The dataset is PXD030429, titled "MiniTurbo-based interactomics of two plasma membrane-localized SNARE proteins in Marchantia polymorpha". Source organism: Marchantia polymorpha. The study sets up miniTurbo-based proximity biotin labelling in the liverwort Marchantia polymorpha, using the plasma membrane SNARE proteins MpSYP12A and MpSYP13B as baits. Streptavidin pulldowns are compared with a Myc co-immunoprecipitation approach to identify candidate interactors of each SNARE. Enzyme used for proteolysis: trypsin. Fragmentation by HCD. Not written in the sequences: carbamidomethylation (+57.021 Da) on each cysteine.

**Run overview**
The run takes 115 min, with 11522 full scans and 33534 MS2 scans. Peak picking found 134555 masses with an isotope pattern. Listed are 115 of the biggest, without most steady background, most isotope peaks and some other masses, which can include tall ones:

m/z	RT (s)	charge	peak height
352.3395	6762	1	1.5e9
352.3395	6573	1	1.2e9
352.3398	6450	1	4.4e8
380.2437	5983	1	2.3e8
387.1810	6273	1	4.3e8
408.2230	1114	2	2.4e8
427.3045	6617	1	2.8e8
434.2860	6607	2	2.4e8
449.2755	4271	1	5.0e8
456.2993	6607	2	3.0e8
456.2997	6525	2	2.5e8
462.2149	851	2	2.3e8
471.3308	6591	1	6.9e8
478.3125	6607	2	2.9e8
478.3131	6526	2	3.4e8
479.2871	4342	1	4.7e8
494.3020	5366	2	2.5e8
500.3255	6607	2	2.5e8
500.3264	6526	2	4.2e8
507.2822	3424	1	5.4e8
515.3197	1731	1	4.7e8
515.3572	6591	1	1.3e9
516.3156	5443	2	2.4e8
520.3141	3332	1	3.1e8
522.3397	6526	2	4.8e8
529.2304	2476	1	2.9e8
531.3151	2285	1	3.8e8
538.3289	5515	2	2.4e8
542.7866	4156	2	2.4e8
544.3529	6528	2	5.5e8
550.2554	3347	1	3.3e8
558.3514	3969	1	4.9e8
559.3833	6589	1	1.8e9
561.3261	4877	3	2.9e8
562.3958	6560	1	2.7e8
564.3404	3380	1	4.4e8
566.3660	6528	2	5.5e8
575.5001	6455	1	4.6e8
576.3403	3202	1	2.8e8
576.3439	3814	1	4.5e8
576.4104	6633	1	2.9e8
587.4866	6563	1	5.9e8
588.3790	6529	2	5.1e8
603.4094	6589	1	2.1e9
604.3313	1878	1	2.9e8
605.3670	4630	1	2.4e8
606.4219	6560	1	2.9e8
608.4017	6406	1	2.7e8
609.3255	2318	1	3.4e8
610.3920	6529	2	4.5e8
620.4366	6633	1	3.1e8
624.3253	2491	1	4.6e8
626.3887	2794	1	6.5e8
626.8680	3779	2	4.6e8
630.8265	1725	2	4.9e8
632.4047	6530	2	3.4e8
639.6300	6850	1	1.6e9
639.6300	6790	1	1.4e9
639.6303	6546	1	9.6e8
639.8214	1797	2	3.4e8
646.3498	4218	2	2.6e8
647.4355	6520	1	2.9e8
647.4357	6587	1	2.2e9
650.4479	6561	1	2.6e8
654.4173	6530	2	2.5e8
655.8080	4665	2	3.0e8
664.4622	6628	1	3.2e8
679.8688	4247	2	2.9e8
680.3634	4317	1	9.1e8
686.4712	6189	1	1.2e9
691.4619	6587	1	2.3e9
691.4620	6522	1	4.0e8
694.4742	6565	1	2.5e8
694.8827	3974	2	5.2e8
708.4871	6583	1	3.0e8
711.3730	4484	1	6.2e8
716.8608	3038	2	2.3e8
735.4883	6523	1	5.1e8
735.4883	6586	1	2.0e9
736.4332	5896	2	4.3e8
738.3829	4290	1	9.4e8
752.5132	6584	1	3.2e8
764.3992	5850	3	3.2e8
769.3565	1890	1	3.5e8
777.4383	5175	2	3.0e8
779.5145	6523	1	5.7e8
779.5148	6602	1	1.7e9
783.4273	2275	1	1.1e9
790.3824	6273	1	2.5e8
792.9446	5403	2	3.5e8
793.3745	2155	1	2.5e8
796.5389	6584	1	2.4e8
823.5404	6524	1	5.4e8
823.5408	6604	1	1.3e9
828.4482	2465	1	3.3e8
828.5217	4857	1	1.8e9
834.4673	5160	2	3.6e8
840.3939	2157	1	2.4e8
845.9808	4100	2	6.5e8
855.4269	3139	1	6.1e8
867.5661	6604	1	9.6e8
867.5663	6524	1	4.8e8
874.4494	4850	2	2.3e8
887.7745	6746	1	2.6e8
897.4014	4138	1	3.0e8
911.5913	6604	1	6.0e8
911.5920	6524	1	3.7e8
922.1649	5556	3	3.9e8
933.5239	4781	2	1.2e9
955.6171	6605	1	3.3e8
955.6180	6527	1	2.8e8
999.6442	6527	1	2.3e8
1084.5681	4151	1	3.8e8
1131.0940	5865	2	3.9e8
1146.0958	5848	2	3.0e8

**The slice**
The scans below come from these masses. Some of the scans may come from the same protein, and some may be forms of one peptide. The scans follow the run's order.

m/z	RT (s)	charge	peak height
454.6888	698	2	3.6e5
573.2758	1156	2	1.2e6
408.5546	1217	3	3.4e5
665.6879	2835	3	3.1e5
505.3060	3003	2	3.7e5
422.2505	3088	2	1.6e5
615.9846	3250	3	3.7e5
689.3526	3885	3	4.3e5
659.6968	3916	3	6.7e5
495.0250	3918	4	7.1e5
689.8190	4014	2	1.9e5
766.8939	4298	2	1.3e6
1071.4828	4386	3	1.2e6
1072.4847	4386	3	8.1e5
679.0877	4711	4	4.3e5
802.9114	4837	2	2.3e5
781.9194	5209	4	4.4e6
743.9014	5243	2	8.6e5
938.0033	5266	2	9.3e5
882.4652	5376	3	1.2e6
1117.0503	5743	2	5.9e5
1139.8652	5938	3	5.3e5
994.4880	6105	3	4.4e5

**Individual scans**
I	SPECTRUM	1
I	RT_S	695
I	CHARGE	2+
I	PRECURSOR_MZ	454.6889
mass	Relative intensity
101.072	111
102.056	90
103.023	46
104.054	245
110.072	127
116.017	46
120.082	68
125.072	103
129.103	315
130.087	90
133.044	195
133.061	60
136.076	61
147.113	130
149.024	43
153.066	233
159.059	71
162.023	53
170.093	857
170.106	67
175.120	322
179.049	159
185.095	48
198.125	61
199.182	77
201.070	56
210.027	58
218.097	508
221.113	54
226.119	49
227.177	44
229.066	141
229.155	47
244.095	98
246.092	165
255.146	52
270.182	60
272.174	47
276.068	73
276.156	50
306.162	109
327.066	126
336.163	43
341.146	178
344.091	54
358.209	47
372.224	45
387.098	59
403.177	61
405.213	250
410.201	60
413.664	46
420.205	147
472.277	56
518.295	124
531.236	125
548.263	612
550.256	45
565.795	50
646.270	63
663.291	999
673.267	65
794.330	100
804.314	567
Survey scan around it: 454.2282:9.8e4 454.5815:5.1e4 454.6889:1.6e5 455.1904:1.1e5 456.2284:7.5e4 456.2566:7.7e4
Fragment annotation: [(663.291, "y5"), (548.263, "y4"), (218.097, "a2"), (175.120, "y1"), (104.054, "immonium M"), (246.092, "b2"), (420.205, "y3"), (229.066, "b2-NH3"), (531.236, "y4-NH3"), (101.072, "immonium Q"), (306.162, "y2"), (794.330, "y6"), (646.270, "y5-NH3"), (403.177, "y3-NH3"), (344.091, "b3-NH3")]
Proposed peptide: NMDQNMR
Assignment confidence: 99%
Source protein: Uncharacterized protein (MARPO_0077s0041, A0A2R6WLL1)

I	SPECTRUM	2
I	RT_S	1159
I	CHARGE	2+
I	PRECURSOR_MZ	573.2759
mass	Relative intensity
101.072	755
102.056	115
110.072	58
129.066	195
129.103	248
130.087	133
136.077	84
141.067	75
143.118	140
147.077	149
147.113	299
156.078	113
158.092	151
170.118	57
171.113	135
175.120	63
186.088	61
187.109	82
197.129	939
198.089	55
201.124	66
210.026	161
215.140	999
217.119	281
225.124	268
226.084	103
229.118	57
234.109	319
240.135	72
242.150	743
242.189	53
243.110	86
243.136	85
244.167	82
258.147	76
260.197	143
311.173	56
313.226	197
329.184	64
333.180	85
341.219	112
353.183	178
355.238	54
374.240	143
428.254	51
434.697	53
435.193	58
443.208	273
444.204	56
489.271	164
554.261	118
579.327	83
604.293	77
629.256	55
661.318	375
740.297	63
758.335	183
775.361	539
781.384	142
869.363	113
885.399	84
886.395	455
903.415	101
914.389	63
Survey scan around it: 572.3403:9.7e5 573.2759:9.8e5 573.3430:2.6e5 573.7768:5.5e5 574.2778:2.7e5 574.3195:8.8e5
Fragment annotation: [(215.140, "a2"), (101.072, "immonium Q"), (242.150, "internal IQ"), (775.361, "y7"), (886.395, "y8-NH3"), (661.318, "y6"), (147.113, "y1"), (443.208, "y8-H2O²⁺"), (225.124, "b2-H2O"), (129.103, "y1-H2O"), (758.335, "y7-NH3"), (353.183, "b3-H2O"), (489.271, "y4"), (260.197, "y2"), (374.240, "y3"), (130.087, "y1-NH3"), (102.056, "a1"), (903.415, "y8"), (243.110, "internal QN"), (243.136, "b2"), (885.399, "y8-H2O"), (604.293, "y5"), (242.189, "y2-H2O")]
Proposed peptide: EIQNGDDNLK
Assignment confidence: 99%
Source protein: Uncharacterized protein (MARPO_0077s0041, A0A2R6WLL1)

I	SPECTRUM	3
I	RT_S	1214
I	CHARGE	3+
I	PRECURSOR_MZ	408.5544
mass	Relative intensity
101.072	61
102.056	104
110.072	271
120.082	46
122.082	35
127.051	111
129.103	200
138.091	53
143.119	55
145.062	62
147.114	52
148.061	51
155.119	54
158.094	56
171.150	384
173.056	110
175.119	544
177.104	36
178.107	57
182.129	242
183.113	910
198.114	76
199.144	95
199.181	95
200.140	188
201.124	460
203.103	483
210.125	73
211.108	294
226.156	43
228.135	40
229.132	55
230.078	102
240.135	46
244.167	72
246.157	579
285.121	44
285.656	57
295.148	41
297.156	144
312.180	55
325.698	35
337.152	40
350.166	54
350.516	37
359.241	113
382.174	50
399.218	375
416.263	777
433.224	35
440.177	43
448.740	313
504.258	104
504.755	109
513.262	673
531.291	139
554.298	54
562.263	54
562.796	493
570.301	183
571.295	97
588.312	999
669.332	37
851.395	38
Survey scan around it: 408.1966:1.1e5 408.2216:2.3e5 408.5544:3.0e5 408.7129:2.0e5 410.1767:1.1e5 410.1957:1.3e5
Fragment annotation: [(513.262, "y8²⁺"), (175.119, "y1"), (562.796, "y9²⁺"), (171.150, "a2"), (448.740, "y7²⁺"), (110.072, "immonium H"), (504.755, "y8-H2O²⁺ iso1"), (504.258, "y8-H2O²⁺"), (102.056, "immonium E"), (199.144, "b2"), (158.094, "y1-NH3"), (312.180, "y2"), (295.148, "y2-NH3"), (669.332, "y5")]
Proposed peptide: VVEARDELHR
Assignment confidence: 99%
Source protein: Uncharacterized protein (AXG93_4666s1340, A0A176W3E5)

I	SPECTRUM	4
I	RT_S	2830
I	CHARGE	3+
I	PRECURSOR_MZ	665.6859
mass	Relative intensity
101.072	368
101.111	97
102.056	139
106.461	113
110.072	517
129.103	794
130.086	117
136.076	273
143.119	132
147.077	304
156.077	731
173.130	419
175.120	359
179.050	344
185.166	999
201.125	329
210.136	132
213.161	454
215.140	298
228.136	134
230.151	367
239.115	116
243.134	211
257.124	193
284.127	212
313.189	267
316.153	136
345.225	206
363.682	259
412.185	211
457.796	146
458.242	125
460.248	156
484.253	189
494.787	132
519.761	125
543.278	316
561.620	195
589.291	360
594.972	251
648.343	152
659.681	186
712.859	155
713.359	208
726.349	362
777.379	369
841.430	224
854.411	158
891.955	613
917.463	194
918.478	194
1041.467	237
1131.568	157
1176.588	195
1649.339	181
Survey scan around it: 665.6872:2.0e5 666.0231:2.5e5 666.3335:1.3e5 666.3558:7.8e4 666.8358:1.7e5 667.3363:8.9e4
Fragment annotation: [(185.166, "a2"), (891.955, "y15²⁺"), (110.072, "immonium H"), (213.161, "b2"), (777.379, "y13²⁺"), (101.072, "immonium Q"), (726.349, "y6"), (589.291, "y5"), (175.120, "y1"), (363.682, "y6²⁺"), (594.972, "y15³⁺"), (841.430, "y14²⁺"), (713.359, "y12²⁺ iso1"), (345.225, "y3"), (484.253, "y8²⁺"), (659.681, "prec-H2O³⁺"), (854.411, "y7"), (460.248, "y4"), (712.859, "y12²⁺"), (648.343, "y11²⁺"), (102.056, "immonium E")]
Proposed peptide: IVTKEETLNLQHEDVAR
Assignment confidence: 99%
Source protein: Uncharacterized protein (MARPO_0077s0041, A0A2R6WLL1)

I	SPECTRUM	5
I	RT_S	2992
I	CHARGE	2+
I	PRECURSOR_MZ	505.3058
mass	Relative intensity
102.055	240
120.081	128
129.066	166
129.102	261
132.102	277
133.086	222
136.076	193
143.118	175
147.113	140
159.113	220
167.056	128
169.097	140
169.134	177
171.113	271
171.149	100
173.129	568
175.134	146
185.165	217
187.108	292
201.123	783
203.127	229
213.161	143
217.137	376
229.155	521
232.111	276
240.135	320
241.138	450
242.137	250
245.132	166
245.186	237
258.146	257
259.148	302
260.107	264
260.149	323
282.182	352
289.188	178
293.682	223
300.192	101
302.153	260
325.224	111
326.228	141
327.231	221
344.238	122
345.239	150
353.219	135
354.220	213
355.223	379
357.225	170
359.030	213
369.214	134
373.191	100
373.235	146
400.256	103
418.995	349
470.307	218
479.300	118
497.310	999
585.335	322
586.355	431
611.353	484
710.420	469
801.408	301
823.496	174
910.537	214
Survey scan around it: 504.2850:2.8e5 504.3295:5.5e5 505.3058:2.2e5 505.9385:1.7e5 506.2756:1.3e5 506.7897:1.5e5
Fragment annotation: [(497.310, "y5"), (229.155, "y2-NH3"), (611.353, "y6"), (710.420, "y7"), (282.182, "b3-H2O"), (187.108, "b2"), (129.102, "y1-H2O"), (159.113, "a2"), (910.537, "y9"), (169.097, "b2-H2O"), (147.113, "y1"), (400.256, "y4"), (300.192, "b3")]
Proposed peptide: VSIVNPPGVK
Assignment confidence: 99%
Source protein: Uncharacterized protein (AXG93_4443s1040, A0A176VWC2)

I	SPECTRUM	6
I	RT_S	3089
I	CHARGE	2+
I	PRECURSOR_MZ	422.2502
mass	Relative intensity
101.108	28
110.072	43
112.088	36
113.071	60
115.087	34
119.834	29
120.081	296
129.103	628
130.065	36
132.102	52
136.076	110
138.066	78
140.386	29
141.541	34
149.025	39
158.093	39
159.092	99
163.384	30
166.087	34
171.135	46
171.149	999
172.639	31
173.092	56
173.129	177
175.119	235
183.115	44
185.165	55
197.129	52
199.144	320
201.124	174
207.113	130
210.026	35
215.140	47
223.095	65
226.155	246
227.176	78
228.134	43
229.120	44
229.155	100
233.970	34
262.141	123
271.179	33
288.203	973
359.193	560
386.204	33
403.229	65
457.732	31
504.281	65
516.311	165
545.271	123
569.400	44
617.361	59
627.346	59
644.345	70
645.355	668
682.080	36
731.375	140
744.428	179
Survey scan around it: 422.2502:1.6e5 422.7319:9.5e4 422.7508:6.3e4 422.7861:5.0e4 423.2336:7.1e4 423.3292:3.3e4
Fragment annotation: [(171.149, "a2"), (288.203, "y2"), (645.355, "y5"), (199.144, "b2"), (175.119, "y1"), (744.428, "y6"), (201.124, "internal VE-CO"), (516.311, "y4"), (403.229, "y3"), (627.346, "y5-H2O"), (229.120, "internal VE"), (158.093, "y1-NH3"), (112.088, "immonium R-NH3"), (386.204, "y3-NH3"), (271.179, "y2-NH3")]
Proposed peptide: VVELDIR
Assignment confidence: 50%
Could also be: VVELDLR (50%)
The sequence fits with Ile and with Leu.
Source protein: Methyltransferase type 11 domain-containing protein (AXG93_829s1030, A0A176W370)

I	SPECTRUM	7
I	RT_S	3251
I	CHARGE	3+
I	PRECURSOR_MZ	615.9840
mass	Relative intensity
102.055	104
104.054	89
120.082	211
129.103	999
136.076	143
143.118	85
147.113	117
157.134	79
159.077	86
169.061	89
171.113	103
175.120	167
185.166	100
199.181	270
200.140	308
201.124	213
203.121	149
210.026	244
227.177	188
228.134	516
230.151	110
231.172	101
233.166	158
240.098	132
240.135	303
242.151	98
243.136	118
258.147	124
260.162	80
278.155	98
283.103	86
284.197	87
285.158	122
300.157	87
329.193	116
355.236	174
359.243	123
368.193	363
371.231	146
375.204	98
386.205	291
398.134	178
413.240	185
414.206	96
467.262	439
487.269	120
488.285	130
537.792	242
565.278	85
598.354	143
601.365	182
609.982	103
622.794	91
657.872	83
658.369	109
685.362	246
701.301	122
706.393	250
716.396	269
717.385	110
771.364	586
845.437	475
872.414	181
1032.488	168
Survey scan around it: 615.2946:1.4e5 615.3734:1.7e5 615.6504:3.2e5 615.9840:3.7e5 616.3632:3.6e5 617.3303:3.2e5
Fragment annotation: [(771.364, "b6"), (845.437, "y7"), (716.396, "y6"), (537.792, "y9²⁺"), (601.365, "y5"), (872.414, "b7"), (175.120, "y1"), (488.285, "y4"), (359.243, "y3"), (487.269, "y8²⁺"), (102.055, "immonium E"), (609.982, "prec-NH3³⁺"), (414.206, "b3"), (622.794, "b10²⁺"), (565.278, "b9²⁺")]
Proposed peptide: RQEIEDTKEDLEALR selected as M+1
Assignment confidence: 99%
Source protein: Uncharacterized protein (MARPO_0077s0041, A0A2R6WLL1)

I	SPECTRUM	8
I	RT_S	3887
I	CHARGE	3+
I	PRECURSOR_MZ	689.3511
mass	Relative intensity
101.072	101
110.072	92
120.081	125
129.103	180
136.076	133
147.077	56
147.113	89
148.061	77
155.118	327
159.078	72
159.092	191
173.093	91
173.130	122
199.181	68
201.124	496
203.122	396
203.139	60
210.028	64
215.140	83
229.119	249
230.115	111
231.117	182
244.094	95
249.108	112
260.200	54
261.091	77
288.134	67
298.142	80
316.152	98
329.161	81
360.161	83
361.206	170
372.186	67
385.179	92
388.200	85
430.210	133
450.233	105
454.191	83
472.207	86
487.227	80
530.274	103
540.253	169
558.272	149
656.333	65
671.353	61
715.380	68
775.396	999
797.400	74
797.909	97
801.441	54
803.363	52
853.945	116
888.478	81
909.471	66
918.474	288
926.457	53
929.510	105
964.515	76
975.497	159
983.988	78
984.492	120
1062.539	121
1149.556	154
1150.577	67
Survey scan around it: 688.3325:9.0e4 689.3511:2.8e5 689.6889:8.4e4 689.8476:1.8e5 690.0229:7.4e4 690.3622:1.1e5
Fragment annotation: [(203.122, "a2"), (918.474, "y15²⁺"), (231.117, "b2"), (129.103, "y1-H2O"), (975.497, "y16-NH3²⁺"), (136.076, "immonium Y"), (984.492, "y16²⁺ iso1"), (853.945, "y14²⁺"), (101.072, "immonium Q"), (147.113, "y1"), (360.161, "b3"), (983.988, "y16²⁺"), (964.515, "y8"), (797.400, "y13²⁺"), (909.471, "y15-H2O²⁺"), (656.333, "y16³⁺"), (801.441, "y7"), (260.200, "y2")]
Proposed peptide: VMELEDEKKYINDAQIK
Assignment confidence: 90%
Source protein: Uncharacterized protein (MARPO_0077s0041, A0A2R6WLL1)

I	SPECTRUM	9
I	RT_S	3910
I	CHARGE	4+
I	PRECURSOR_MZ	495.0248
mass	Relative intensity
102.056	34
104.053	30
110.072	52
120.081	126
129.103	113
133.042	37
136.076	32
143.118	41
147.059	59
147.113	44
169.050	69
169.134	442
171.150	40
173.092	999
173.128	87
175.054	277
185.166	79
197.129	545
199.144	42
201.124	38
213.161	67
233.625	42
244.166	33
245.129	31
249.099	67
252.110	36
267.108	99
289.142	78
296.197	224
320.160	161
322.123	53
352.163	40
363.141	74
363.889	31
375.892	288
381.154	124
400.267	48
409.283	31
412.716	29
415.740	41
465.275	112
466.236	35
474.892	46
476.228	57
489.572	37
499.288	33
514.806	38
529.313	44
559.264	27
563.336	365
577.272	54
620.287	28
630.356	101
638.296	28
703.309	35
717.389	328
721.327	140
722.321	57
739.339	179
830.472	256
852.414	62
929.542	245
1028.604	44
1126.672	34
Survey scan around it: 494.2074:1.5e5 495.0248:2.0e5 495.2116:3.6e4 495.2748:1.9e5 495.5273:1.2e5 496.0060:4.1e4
Fragment annotation: [(197.129, "internal PV"), (169.134, "internal PV-CO"), (563.336, "y10²⁺"), (717.389, "y6"), (375.892, "y10³⁺"), (830.472, "y7"), (929.542, "y8"), (296.197, "internal PVV"), (739.339, "b7"), (721.327, "b7-H2O"), (381.154, "b3"), (129.103, "y1-H2O"), (465.275, "y8²⁺"), (630.356, "y5"), (267.108, "b2"), (173.128, "internal IS-CO"), (185.166, "internal VI-CO"), (289.142, "b5-H2O²⁺"), (363.141, "b3-H2O"), (249.099, "b2-H2O"), (213.161, "internal VI"), (852.414, "b8"), (476.228, "b4-H2O"), (722.321, "b7-NH3"), (577.272, "b5-H2O"), (110.072, "immonium H"), (400.267, "y3"), (529.313, "y4"), (147.113, "y1"), (1028.604, "y9"), (199.144, "internal VV"), (415.740, "y7²⁺"), (171.150, "internal VV-CO"), (201.124, "internal IS"), (514.806, "y9²⁺"), (252.110, "internal HN"), (466.236, "b9-H2O²⁺"), (102.056, "a1"), (244.166, "y2"), (409.283, "internal IPVV")]
Proposed peptide: EHNITSGIPVVISTERPK
Assignment confidence: 99%
Source protein: THIF-type NAD/FAD binding fold domain-containing protein (AXG93_2891s1350, A0A176WLS2)

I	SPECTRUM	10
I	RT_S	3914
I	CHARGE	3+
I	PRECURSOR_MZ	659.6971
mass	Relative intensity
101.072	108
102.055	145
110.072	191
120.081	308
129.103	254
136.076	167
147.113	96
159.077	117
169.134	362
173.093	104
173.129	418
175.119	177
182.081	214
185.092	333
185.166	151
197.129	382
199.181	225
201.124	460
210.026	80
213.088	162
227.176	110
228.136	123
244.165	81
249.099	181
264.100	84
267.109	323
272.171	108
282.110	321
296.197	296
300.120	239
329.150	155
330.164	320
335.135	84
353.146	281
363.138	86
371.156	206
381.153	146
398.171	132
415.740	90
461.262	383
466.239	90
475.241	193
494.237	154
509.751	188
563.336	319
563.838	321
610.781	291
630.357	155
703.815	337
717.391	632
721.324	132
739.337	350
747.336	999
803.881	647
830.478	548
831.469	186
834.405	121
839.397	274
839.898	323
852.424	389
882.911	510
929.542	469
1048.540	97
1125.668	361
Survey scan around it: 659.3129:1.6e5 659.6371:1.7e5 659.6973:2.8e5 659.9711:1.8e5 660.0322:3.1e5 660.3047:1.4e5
Same neutral mass as scan 9, in a different charge state and at about the same time. The peaks in common include scan 9's y1, y2, y5, y6, y7, y7²⁺, y8 and y10²⁺.
Fragment annotation: [(717.391, "y6"), (830.478, "y7"), (929.542, "y8"), (852.424, "b8"), (1125.668, "y10"), (739.337, "b7"), (267.109, "b2"), (563.838, "y10²⁺ iso1"), (563.336, "y10²⁺"), (296.197, "internal PVV"), (129.103, "y1-H2O"), (475.241, "b9²⁺"), (110.072, "immonium H"), (249.099, "b2-H2O"), (630.357, "y5"), (494.237, "b4"), (381.153, "b3"), (102.055, "a1"), (721.324, "b7-H2O"), (834.405, "b8-H2O"), (1048.540, "b10"), (147.113, "y1"), (466.239, "b9-H2O²⁺"), (415.740, "y7²⁺"), (363.138, "b3-H2O"), (244.165, "y2")]
Proposed peptide: EHNITSGIPVVISTERPK
Assignment confidence: 99%
Source protein: THIF-type NAD/FAD binding fold domain-containing protein (AXG93_2891s1350, A0A176WLS2)

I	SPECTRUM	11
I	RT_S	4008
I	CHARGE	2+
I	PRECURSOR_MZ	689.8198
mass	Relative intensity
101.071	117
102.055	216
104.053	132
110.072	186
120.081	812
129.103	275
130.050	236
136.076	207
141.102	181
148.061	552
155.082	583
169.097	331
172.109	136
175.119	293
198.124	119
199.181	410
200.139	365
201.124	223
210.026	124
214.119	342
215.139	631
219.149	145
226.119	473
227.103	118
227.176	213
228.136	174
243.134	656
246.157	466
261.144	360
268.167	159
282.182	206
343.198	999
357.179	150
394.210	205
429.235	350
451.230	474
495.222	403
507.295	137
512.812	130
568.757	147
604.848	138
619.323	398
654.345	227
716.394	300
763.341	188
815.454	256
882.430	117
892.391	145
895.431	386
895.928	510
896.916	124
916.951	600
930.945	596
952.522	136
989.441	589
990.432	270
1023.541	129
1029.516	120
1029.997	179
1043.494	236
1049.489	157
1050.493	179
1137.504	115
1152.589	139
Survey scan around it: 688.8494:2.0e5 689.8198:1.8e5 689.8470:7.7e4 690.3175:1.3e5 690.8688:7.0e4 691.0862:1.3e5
Fragment annotation: [(120.081, "immonium F"), (243.134, "b2"), (215.139, "a2"), (989.441, "y8"), (246.157, "y2"), (495.222, "y8²⁺"), (175.119, "y1"), (102.055, "a1"), (763.341, "y6"), (568.757, "y9²⁺"), (892.391, "y7")]
Proposed peptide: EIFPECEIDAR
Assignment confidence: 95%
Source protein: THIF-type NAD/FAD binding fold domain-containing protein (AXG93_2891s1350, A0A176WLS2)

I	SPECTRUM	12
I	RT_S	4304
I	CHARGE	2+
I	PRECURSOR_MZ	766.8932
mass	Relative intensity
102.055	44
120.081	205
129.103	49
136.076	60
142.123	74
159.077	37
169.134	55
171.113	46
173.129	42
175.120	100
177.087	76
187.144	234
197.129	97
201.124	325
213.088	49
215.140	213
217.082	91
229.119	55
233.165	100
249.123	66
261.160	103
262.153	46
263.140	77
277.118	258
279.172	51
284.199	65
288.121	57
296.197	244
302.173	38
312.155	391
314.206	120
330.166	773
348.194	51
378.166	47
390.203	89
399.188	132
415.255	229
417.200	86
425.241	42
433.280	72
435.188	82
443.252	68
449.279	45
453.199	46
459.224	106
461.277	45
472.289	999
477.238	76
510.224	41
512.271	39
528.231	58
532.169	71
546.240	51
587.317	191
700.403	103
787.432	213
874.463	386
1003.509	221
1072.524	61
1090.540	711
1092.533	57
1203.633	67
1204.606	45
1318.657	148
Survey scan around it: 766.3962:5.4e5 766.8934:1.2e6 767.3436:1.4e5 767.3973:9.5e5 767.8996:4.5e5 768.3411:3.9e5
Fragment annotation: [(472.289, "y4"), (330.166, "b3"), (1090.540, "y10"), (312.155, "b3-H2O"), (874.463, "y8"), (201.124, "internal IS"), (187.144, "a2"), (415.255, "a4"), (1003.509, "y9"), (215.140, "b2"), (787.432, "y7"), (587.317, "y5"), (1318.657, "y12"), (700.403, "y6"), (175.120, "y1"), (197.129, "b2-H2O"), (217.082, "internal TD"), (417.200, "internal TDIS"), (443.252, "b4"), (1203.633, "y11"), (1072.524, "y10-H2O"), (229.119, "internal DI"), (213.088, "internal DP"), (262.153, "y2"), (102.055, "immonium E"), (425.241, "b4-H2O"), (173.129, "internal IS-CO"), (512.271, "b5-H2O"), (302.173, "a3")]
Proposed peptide: ITDISESSIDPLSR
Assignment confidence: 99%
Source protein: THIF-type NAD/FAD binding fold domain-containing protein (AXG93_2891s1350, A0A176WLS2)

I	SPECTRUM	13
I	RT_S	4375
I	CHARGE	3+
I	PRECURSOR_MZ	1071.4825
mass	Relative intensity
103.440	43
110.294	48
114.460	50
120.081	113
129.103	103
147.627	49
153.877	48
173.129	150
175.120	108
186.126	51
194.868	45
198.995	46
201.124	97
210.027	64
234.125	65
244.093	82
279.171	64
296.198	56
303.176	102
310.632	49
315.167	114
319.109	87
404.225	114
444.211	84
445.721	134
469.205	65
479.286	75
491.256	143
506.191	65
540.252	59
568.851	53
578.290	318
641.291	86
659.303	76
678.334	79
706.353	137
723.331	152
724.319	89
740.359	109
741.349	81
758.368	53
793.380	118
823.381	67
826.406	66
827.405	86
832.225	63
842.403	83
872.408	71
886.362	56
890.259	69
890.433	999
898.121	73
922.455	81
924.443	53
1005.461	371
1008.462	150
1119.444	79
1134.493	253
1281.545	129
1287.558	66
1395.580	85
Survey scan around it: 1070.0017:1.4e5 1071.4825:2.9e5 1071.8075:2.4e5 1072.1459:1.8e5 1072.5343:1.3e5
Fragment annotation: [(890.433, "y8"), (1005.461, "y9"), (578.290, "y5"), (1134.493, "y10"), (173.129, "a2"), (491.256, "y4"), (706.353, "y6"), (445.721, "y8²⁺"), (793.380, "y7"), (404.225, "y3"), (315.167, "b3"), (120.081, "immonium F"), (740.359, "b7-H2O"), (175.120, "y1"), (303.176, "y2"), (201.124, "b2"), (641.291, "y11²⁺"), (444.211, "b4"), (244.093, "internal NE"), (741.349, "b7-NH3"), (1119.444, "y20-NH3²⁺"), (659.303, "b6"), (506.191, "internal DENF"), (758.368, "b7")]
Proposed peptide: SLNENTVTVGDNSLEDENFEDPSQSSTQR
Assignment confidence: 90%
Source protein: Uncharacterized protein (MARPO_0077s0041, A0A2R6WLL1)

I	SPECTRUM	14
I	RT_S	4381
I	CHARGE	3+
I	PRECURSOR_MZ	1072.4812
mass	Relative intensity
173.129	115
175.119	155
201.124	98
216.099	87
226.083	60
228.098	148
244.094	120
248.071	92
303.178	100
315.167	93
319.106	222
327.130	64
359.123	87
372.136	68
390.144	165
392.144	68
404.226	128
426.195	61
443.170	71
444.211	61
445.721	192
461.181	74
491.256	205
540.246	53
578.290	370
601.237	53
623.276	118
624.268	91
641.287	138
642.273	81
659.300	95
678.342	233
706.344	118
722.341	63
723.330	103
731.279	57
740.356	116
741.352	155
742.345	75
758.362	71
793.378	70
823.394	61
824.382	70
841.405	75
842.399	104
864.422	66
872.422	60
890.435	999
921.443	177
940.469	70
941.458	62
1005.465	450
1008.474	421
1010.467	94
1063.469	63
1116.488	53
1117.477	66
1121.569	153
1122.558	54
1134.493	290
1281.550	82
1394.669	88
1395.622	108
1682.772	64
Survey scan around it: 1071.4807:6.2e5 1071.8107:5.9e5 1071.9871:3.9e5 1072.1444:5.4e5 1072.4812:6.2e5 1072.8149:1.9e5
Fragment annotation: [(890.435, "y8"), (1005.465, "y9"), (578.290, "y5"), (1134.493, "y10"), (491.256, "y4"), (445.721, "y8²⁺"), (741.352, "b7-NH3"), (175.119, "y1"), (641.287, "y11²⁺"), (404.226, "y3"), (244.094, "internal NE"), (706.344, "y6"), (740.356, "b7-H2O"), (173.129, "a2"), (1395.622, "y12"), (842.399, "b8-NH3"), (303.178, "y2"), (201.124, "b2"), (659.300, "b6"), (315.167, "b3"), (216.099, "internal NT"), (1281.550, "y11"), (642.273, "b6-NH3"), (841.405, "b8-H2O"), (758.362, "b7"), (793.378, "y7"), (940.469, "b9-H2O"), (392.144, "internal FED"), (1117.477, "y10-NH3"), (941.458, "b9-NH3"), (444.211, "b4"), (426.195, "b4-H2O"), (872.422, "y8-H2O"), (226.083, "internal NE-H2O"), (540.246, "b5-H2O"), (1116.488, "y10-H2O")]
Proposed peptide: SLNENTVTVGDNSLEDENFEDPSQSSTQR selected as M+3
Assignment confidence: 95%
Source protein: Uncharacterized protein (MARPO_0077s0041, A0A2R6WLL1)

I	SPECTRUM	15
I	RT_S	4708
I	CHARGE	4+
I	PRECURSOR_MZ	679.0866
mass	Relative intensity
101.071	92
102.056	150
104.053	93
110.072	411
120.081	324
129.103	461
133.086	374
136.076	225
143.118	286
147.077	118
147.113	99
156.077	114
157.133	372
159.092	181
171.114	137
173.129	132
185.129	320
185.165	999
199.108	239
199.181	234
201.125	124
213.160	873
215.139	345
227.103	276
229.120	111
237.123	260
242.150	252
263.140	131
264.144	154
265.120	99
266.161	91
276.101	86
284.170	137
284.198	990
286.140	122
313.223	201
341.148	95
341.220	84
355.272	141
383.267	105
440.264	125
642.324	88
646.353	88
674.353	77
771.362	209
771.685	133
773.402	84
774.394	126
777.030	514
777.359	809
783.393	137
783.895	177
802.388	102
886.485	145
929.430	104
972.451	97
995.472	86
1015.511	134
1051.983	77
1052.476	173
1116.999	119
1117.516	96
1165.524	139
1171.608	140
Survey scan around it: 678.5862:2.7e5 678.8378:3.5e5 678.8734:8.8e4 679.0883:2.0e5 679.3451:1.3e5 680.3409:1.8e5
Fragment annotation: [(185.165, "a2"), (284.198, "b3"), (213.160, "b2"), (777.359, "y20³⁺ iso1"), (777.030, "y20³⁺"), (129.103, "y1-H2O"), (110.072, "immonium H"), (120.081, "immonium F"), (159.092, "immonium W"), (1052.476, "y18²⁺ iso1"), (102.056, "immonium E"), (355.272, "a4"), (284.170, "y2"), (440.264, "y4"), (383.267, "b4"), (802.388, "y14²⁺"), (147.113, "y1"), (341.148, "internal PEN"), (101.071, "immonium Q"), (266.161, "y2-H2O"), (642.324, "y6"), (1051.983, "y18²⁺")]
Proposed peptide: VIAVPENEQQFVHGSFTWSDGVHK selected as M+2
Assignment confidence: 35%
Could also be: VIAVPEN(deam)EQQFVHGSFTWSDGVHK selected as M+1 (30%); VIAVPENEQ(deam)QFVHGSFTWSDGVHK selected as M+1 (10%); VIAVPENEQQ(deam)FVHGSFTWSDGVHK selected as M+1 (10%)
The 1 Da shift has two readings: isotope or deamidation.
Source protein: Uncharacterized protein (AXG93_4443s1040, A0A176VWC2)

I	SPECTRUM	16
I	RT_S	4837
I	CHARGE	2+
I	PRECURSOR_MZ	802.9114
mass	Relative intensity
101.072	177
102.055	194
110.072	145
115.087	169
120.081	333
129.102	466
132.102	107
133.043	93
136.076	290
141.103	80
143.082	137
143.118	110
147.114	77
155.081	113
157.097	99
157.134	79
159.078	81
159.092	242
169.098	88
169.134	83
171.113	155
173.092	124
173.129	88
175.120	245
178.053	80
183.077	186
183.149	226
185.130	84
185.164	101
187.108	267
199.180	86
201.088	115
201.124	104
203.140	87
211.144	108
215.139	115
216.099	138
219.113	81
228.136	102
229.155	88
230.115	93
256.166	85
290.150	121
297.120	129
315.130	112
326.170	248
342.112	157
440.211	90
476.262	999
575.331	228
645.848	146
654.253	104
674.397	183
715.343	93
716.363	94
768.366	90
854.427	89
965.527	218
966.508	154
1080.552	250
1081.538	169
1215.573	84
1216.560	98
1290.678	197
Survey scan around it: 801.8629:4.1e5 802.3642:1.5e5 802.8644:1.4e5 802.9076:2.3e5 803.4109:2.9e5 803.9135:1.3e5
Fragment annotation: [(476.262, "y4"), (120.081, "immonium F"), (136.076, "immonium Y"), (1080.552, "y9"), (326.170, "internal PLD"), (175.120, "y1"), (575.331, "y5"), (965.527, "y8"), (1290.678, "y11"), (102.055, "a1"), (183.077, "b2-H2O"), (674.397, "y6"), (101.072, "immonium Q"), (645.848, "y11²⁺"), (297.120, "b3-H2O"), (173.092, "a2"), (201.088, "b2"), (315.130, "b3"), (716.363, "internal PLDYQV")]
Proposed peptide: EANPLDYQVVPGFR
Assignment confidence: 99%
Source protein: THIF-type NAD/FAD binding fold domain-containing protein (AXG93_2891s1350, A0A176WLS2)

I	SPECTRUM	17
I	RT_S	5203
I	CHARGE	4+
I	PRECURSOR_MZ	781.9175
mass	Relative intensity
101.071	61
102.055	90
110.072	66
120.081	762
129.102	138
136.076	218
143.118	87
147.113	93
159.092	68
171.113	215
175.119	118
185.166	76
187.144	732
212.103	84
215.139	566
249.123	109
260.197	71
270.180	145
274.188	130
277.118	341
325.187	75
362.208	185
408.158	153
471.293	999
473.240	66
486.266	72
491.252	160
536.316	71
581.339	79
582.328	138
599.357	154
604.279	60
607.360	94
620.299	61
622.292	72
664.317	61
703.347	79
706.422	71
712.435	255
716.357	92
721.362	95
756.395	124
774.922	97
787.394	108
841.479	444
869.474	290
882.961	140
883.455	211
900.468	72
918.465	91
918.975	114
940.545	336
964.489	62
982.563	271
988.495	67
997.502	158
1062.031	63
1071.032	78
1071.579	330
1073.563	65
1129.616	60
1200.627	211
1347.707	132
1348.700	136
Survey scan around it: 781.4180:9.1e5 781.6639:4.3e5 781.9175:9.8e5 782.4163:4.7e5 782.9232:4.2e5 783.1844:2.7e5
Fragment annotation: [(120.081, "immonium F"), (841.479, "a7"), (869.474, "b7"), (982.563, "b8"), (136.076, "immonium Y"), (883.455, "y15²⁺ iso1"), (362.208, "internal YVV"), (997.502, "y18²⁺"), (882.961, "y15²⁺"), (274.188, "y2"), (756.395, "b6"), (175.119, "y1"), (918.975, "y16²⁺ iso1"), (774.922, "y13²⁺"), (607.360, "y5"), (918.465, "y16²⁺"), (102.055, "immonium E"), (1071.032, "y19²⁺"), (185.166, "a2"), (536.316, "y4"), (706.422, "y6"), (988.495, "y18-H2O²⁺"), (1062.031, "y19-H2O²⁺"), (1129.616, "b9")]
Proposed peptide: LVEREELLFGTASEVELDKEEVAYVVR selected as M+2
Assignment confidence: 90%
Source protein: THIF-type NAD/FAD binding fold domain-containing protein (AXG93_2891s1350, A0A176WLS2)

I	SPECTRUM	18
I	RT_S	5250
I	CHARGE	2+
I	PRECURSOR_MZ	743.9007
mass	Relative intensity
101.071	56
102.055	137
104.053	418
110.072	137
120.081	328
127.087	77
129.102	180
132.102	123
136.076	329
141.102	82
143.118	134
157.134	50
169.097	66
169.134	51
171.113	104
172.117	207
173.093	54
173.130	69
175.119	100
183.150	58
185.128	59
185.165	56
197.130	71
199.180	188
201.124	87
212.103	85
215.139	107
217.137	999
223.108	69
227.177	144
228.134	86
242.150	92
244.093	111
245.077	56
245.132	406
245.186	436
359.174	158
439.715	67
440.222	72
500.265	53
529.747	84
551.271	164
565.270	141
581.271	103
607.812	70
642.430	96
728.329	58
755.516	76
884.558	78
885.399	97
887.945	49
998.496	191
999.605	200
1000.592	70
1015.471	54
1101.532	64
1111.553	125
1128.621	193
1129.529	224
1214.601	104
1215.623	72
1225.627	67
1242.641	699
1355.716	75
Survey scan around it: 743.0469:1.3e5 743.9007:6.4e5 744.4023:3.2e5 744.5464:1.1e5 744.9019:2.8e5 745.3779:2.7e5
Fragment annotation: [(217.137, "a2"), (245.186, "y2"), (104.053, "immonium M"), (245.132, "b2"), (1129.529, "b10"), (1128.621, "y10"), (359.174, "b3"), (227.177, "y2-H2O"), (565.270, "b10²⁺"), (102.055, "immonium E"), (132.102, "y1"), (642.430, "y6"), (242.150, "internal GAL"), (529.747, "b9²⁺"), (884.558, "y8"), (755.516, "y7"), (1355.716, "b12"), (1101.532, "a10")]
Proposed peptide: MLNEDELRGALLL
Assignment confidence: 99%
Source protein: Uncharacterized protein (AXG93_4666s1340, A0A176W3E5)

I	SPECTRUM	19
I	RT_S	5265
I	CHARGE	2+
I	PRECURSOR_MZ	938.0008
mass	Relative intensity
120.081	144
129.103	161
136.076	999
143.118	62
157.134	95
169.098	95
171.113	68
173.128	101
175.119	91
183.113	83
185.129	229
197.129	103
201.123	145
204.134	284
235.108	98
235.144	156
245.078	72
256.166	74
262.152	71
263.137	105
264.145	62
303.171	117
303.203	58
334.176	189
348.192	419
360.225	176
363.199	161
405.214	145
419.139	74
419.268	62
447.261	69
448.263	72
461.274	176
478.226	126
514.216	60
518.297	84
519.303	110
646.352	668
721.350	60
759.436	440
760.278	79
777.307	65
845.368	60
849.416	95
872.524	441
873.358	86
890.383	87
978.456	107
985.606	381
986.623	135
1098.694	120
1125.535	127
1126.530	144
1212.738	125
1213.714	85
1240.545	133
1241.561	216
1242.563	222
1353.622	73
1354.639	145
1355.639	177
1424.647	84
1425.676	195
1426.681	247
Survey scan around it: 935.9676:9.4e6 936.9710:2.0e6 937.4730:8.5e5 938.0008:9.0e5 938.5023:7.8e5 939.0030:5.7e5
Fragment annotation: [(646.352, "y7"), (872.524, "y9"), (759.436, "y8"), (985.606, "y10"), (204.134, "y2"), (461.274, "y5"), (360.225, "y4"), (129.103, "y1-H2O"), (201.123, "b2"), (1212.738, "y12"), (1098.694, "y11"), (173.128, "a2"), (890.383, "b8"), (873.358, "b8-NH3"), (183.113, "b2-H2O"), (760.278, "b7-NH3"), (419.139, "internal SSDE"), (777.307, "b7"), (514.216, "b5-H2O"), (303.203, "y3")]
Proposed peptide: LSSDEMNLLLLGQTGVGK
Assignment confidence: 99%
Source protein: Uncharacterized protein (MARPO_0077s0041, A0A2R6WLL1)

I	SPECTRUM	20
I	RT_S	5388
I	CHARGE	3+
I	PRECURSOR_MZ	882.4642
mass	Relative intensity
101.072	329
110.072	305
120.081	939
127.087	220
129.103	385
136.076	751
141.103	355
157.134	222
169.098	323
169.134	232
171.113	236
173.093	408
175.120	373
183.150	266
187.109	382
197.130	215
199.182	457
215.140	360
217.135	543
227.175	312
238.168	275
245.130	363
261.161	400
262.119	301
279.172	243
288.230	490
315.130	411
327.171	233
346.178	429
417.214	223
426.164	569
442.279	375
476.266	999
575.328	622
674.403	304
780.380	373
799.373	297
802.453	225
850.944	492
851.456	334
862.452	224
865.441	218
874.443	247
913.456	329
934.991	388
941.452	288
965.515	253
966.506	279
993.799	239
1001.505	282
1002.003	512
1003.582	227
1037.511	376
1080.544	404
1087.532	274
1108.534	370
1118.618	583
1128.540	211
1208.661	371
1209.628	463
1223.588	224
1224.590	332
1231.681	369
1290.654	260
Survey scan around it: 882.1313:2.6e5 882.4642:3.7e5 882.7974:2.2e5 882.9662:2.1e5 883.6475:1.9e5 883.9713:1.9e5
Fragment annotation: [(476.266, "y4"), (120.081, "immonium F"), (136.076, "immonium Y"), (575.328, "y5"), (1002.003, "y18²⁺ iso1"), (1209.628, "y22²⁺"), (199.182, "a2"), (346.178, "internal PFT"), (315.130, "internal EAN"), (1080.544, "y9"), (175.120, "y1"), (913.456, "b17-NH3²⁺"), (101.072, "immonium Q"), (227.175, "b2"), (674.403, "y6"), (1001.505, "y18²⁺"), (1087.532, "y20²⁺"), (965.515, "y8"), (802.453, "y7"), (417.214, "internal PFTA")]
Proposed peptide: LLPFTAPDGKEANPLDYQVVPGFR selected as M+1
Assignment confidence: 85%
Could also be: LLPFTAPDGKEAN(deam)PLDYQVVPGFR (5%)
The 1 Da shift has two readings: isotope or deamidation.
Source protein: THIF-type NAD/FAD binding fold domain-containing protein (AXG93_2891s1350, A0A176WLS2)

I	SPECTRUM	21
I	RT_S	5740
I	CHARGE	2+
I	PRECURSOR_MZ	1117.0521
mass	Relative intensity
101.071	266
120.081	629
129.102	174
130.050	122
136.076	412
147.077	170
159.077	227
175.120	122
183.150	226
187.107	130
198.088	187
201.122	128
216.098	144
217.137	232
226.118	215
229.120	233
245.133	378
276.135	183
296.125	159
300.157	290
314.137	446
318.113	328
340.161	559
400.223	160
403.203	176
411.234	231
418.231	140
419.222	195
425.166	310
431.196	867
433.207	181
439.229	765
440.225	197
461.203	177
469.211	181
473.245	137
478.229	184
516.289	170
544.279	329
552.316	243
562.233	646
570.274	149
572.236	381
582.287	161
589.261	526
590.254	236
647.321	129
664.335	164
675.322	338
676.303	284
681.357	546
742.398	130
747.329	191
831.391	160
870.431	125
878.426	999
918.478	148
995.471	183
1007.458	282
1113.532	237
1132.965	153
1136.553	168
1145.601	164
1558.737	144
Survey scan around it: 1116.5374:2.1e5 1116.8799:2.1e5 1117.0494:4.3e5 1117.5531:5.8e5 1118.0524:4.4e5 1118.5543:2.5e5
Fragment annotation: [(878.426, "y8"), (431.196, "b4"), (439.229, "internal PQNV"), (120.081, "immonium F"), (340.161, "internal PQN"), (681.357, "internal PQNVIE"), (589.261, "internal PTDFQ"), (314.137, "internal PTD"), (245.133, "b2"), (675.322, "b6"), (544.279, "b5"), (318.113, "internal MAD"), (300.157, "internal ADI"), (1007.458, "y9"), (101.071, "immonium Q"), (552.316, "internal PQNVI"), (1113.532, "b10"), (217.137, "a2"), (461.203, "internal PTDF"), (403.203, "a4"), (516.289, "a5"), (400.223, "y4-H2O"), (296.125, "internal PTD-H2O"), (418.231, "y4")]
Proposed peptide: IMADIMPQNVIEPTDFQSAL
Assignment confidence: 90%
Source protein: Uncharacterized protein (MARPO_0077s0041, A0A2R6WLL1)

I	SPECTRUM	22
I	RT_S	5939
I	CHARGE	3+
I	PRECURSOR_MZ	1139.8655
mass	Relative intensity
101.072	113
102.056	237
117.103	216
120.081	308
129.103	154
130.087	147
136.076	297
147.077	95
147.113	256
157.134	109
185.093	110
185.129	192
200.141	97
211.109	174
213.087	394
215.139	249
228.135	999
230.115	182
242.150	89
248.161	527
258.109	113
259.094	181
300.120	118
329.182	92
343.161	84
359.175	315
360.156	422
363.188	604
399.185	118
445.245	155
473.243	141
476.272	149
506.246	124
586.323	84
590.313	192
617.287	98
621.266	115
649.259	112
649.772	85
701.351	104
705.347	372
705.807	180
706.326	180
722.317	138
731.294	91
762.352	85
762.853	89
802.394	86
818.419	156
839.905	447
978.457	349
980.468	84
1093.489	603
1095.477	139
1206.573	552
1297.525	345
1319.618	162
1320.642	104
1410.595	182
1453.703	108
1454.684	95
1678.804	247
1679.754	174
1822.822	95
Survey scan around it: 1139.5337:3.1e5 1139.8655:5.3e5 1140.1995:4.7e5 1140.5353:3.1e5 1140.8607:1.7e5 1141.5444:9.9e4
Fragment annotation: [(228.135, "b2"), (363.188, "y3"), (1093.489, "y9"), (1206.573, "y10"), (248.161, "y2"), (839.905, "y14²⁺"), (360.156, "internal PDF"), (213.087, "internal PD"), (705.347, "y6"), (978.457, "y8"), (1297.525, "b11"), (359.175, "b3"), (120.081, "immonium F"), (147.113, "y1"), (1678.804, "y14"), (102.056, "immonium E"), (185.129, "internal LA"), (590.313, "y5"), (1410.595, "b12"), (259.094, "internal EE"), (211.109, "b2-NH3"), (818.419, "y7"), (129.103, "y1-H2O"), (476.272, "y4"), (130.087, "y1-NH3"), (473.243, "internal PDFI"), (722.317, "b6"), (506.246, "b4"), (300.120, "internal SPD"), (621.266, "b5"), (101.072, "immonium Q"), (185.093, "internal SP"), (157.134, "internal LA-CO"), (701.351, "internal PDFILD"), (200.141, "a2"), (329.182, "internal LAGS"), (242.150, "internal LAG"), (586.323, "internal PDFIL"), (343.161, "internal IDN")]
Proposed peptide: VQMFDTSTEEEILAGSPDFILDCIDNIDTK selected as M+1
Assignment confidence: 99%
Source protein: THIF-type NAD/FAD binding fold domain-containing protein (AXG93_2891s1350, A0A176WLS2)

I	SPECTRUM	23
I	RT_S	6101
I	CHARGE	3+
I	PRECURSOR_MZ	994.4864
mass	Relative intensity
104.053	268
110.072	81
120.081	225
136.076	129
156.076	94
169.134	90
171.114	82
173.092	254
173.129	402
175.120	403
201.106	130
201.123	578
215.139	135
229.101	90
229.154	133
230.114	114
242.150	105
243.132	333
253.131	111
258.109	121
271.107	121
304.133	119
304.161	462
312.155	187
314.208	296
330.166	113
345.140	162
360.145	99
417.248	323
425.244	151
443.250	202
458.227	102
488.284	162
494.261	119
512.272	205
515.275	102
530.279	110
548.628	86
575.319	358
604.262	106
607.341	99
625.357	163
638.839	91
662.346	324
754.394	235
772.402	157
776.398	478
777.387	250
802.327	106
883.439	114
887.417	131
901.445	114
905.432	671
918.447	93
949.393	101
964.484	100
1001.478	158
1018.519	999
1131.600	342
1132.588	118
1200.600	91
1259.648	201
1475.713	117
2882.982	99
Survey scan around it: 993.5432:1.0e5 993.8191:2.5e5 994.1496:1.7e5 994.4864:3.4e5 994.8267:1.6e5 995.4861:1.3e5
Fragment annotation: [(1018.519, "y9"), (905.432, "y8"), (201.123, "b2"), (776.398, "y7"), (304.161, "y2"), (175.120, "y1"), (173.129, "a2"), (575.319, "y5"), (1131.600, "y10"), (243.132, "internal IE"), (662.346, "y6"), (417.248, "y3"), (314.208, "b3"), (104.053, "immonium M"), (754.394, "b7-H2O"), (512.272, "b5-H2O"), (443.250, "b4"), (1259.648, "y11"), (312.155, "internal IES-H2O"), (625.357, "b6-H2O"), (488.284, "y4"), (345.140, "internal SEQ"), (1001.478, "y9-NH3"), (772.402, "b7"), (425.244, "b4-H2O"), (215.139, "internal IE-CO"), (887.417, "y8-H2O"), (201.106, "internal PM-CO"), (258.109, "internal EQ"), (1475.713, "y13"), (230.114, "internal EQ-CO"), (883.439, "b8-H2O"), (901.445, "b8"), (330.166, "internal IES"), (530.279, "b5"), (604.262, "internal PMMML"), (242.150, "internal QI"), (458.227, "internal LSEQ"), (229.101, "internal PM")]
Proposed peptide: SIIESLEEPMMMLSEQIIENSSAIER selected as M+2
Assignment confidence: 99%
Source protein: Uncharacterized protein (MARPO_0077s0041, A0A2R6WLL1)

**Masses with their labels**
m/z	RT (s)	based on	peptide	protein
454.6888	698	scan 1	NMDQNMR	Uncharacterized protein (A0A2R6WLL1)
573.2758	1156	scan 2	EIQNGDDNLK	Uncharacterized protein (A0A2R6WLL1)
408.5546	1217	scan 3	VVEARDELHR	Uncharacterized protein (A0A176W3E5)
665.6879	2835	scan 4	IVTKEETLNLQHEDVAR	Uncharacterized protein (A0A2R6WLL1)
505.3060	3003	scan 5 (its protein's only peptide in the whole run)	VSIVNPPGVK	Uncharacterized protein (A0A176VWC2) (rests on one peptide)
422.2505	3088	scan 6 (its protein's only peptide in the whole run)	VVELDIR (I or L uncertain)	Methyltransferase type 11 domain-containing protein (A0A176W370) (rests on one peptide)
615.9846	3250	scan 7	RQEIEDTKEDLEALR selected as M+1	Uncharacterized protein (A0A2R6WLL1)
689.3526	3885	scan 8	VMELEDEKKYINDAQIK	Uncharacterized protein (A0A2R6WLL1)
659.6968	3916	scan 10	EHNITSGIPVVISTERPK	THIF-type NAD/FAD binding fold domain-containing protein (A0A176WLS2)
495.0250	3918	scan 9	EHNITSGIPVVISTERPK	THIF-type NAD/FAD binding fold domain-containing protein (A0A176WLS2)
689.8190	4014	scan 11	EIFPECEIDAR	THIF-type NAD/FAD binding fold domain-containing protein (A0A176WLS2)
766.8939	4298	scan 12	ITDISESSIDPLSR	THIF-type NAD/FAD binding fold domain-containing protein (A0A176WLS2)
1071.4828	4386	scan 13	SLNENTVTVGDNSLEDENFEDPSQSSTQR	Uncharacterized protein (A0A2R6WLL1)
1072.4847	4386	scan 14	SLNENTVTVGDNSLEDENFEDPSQSSTQR selected as M+3	Uncharacterized protein (A0A2R6WLL1)
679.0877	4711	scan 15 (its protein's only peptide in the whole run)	VIAVPENEQQFVHGSFTWSDGVHK selected as M+2 (uncertain)	Uncharacterized protein (A0A176VWC2) (rests on one peptide)
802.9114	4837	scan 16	EANPLDYQVVPGFR	THIF-type NAD/FAD binding fold domain-containing protein (A0A176WLS2)
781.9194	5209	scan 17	LVEREELLFGTASEVELDKEEVAYVVR selected as M+2	THIF-type NAD/FAD binding fold domain-containing protein (A0A176WLS2)
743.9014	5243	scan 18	MLNEDELRGALLL	Uncharacterized protein (A0A176W3E5)
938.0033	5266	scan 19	LSSDEMNLLLLGQTGVGK	Uncharacterized protein (A0A2R6WLL1)
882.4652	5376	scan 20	LLPFTAPDGKEANPLDYQVVPGFR selected as M+1	THIF-type NAD/FAD binding fold domain-containing protein (A0A176WLS2)
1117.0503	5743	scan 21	IMADIMPQNVIEPTDFQSAL	Uncharacterized protein (A0A2R6WLL1)
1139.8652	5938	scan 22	VQMFDTSTEEEILAGSPDFILDCIDNIDTK selected as M+1	THIF-type NAD/FAD binding fold domain-containing protein (A0A176WLS2)
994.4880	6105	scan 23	SIIESLEEPMMMLSEQIIENSSAIER selected as M+2	Uncharacterized protein (A0A2R6WLL1)

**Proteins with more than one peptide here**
- Scans 1, 2, 4, 7, 8, 13, 14, 19, 21 and 23: 9 peptides of Uncharacterized protein (MARPO_0077s0041, A0A2R6WLL1). These scans cover residues 171-187, 268-277, 283-302, 576-593, 631-659, 856-881, 883-897, 1031-1047 and 1084-1090 of its 1204 residues.
- Scans 3 and 18: 2 peptides of Uncharacterized protein (AXG93_4666s1340, A0A176W3E5). These scans cover residues 218-240 of its 299 residues.
- Scans 5 and 15: 2 peptides of Uncharacterized protein (AXG93_4443s1040, A0A176VWC2). These scans cover residues 748-757 and 783-806 of its 818 residues.
- Scans 9, 10, 11, 12, 16, 17, 20 and 22: 7 peptides of THIF-type NAD/FAD binding fold domain-containing protein (AXG93_2891s1350, A0A176WLS2). These scans cover residues 174-214, 245-258, 267-284, 287-310 and 361-387 of its 473 residues.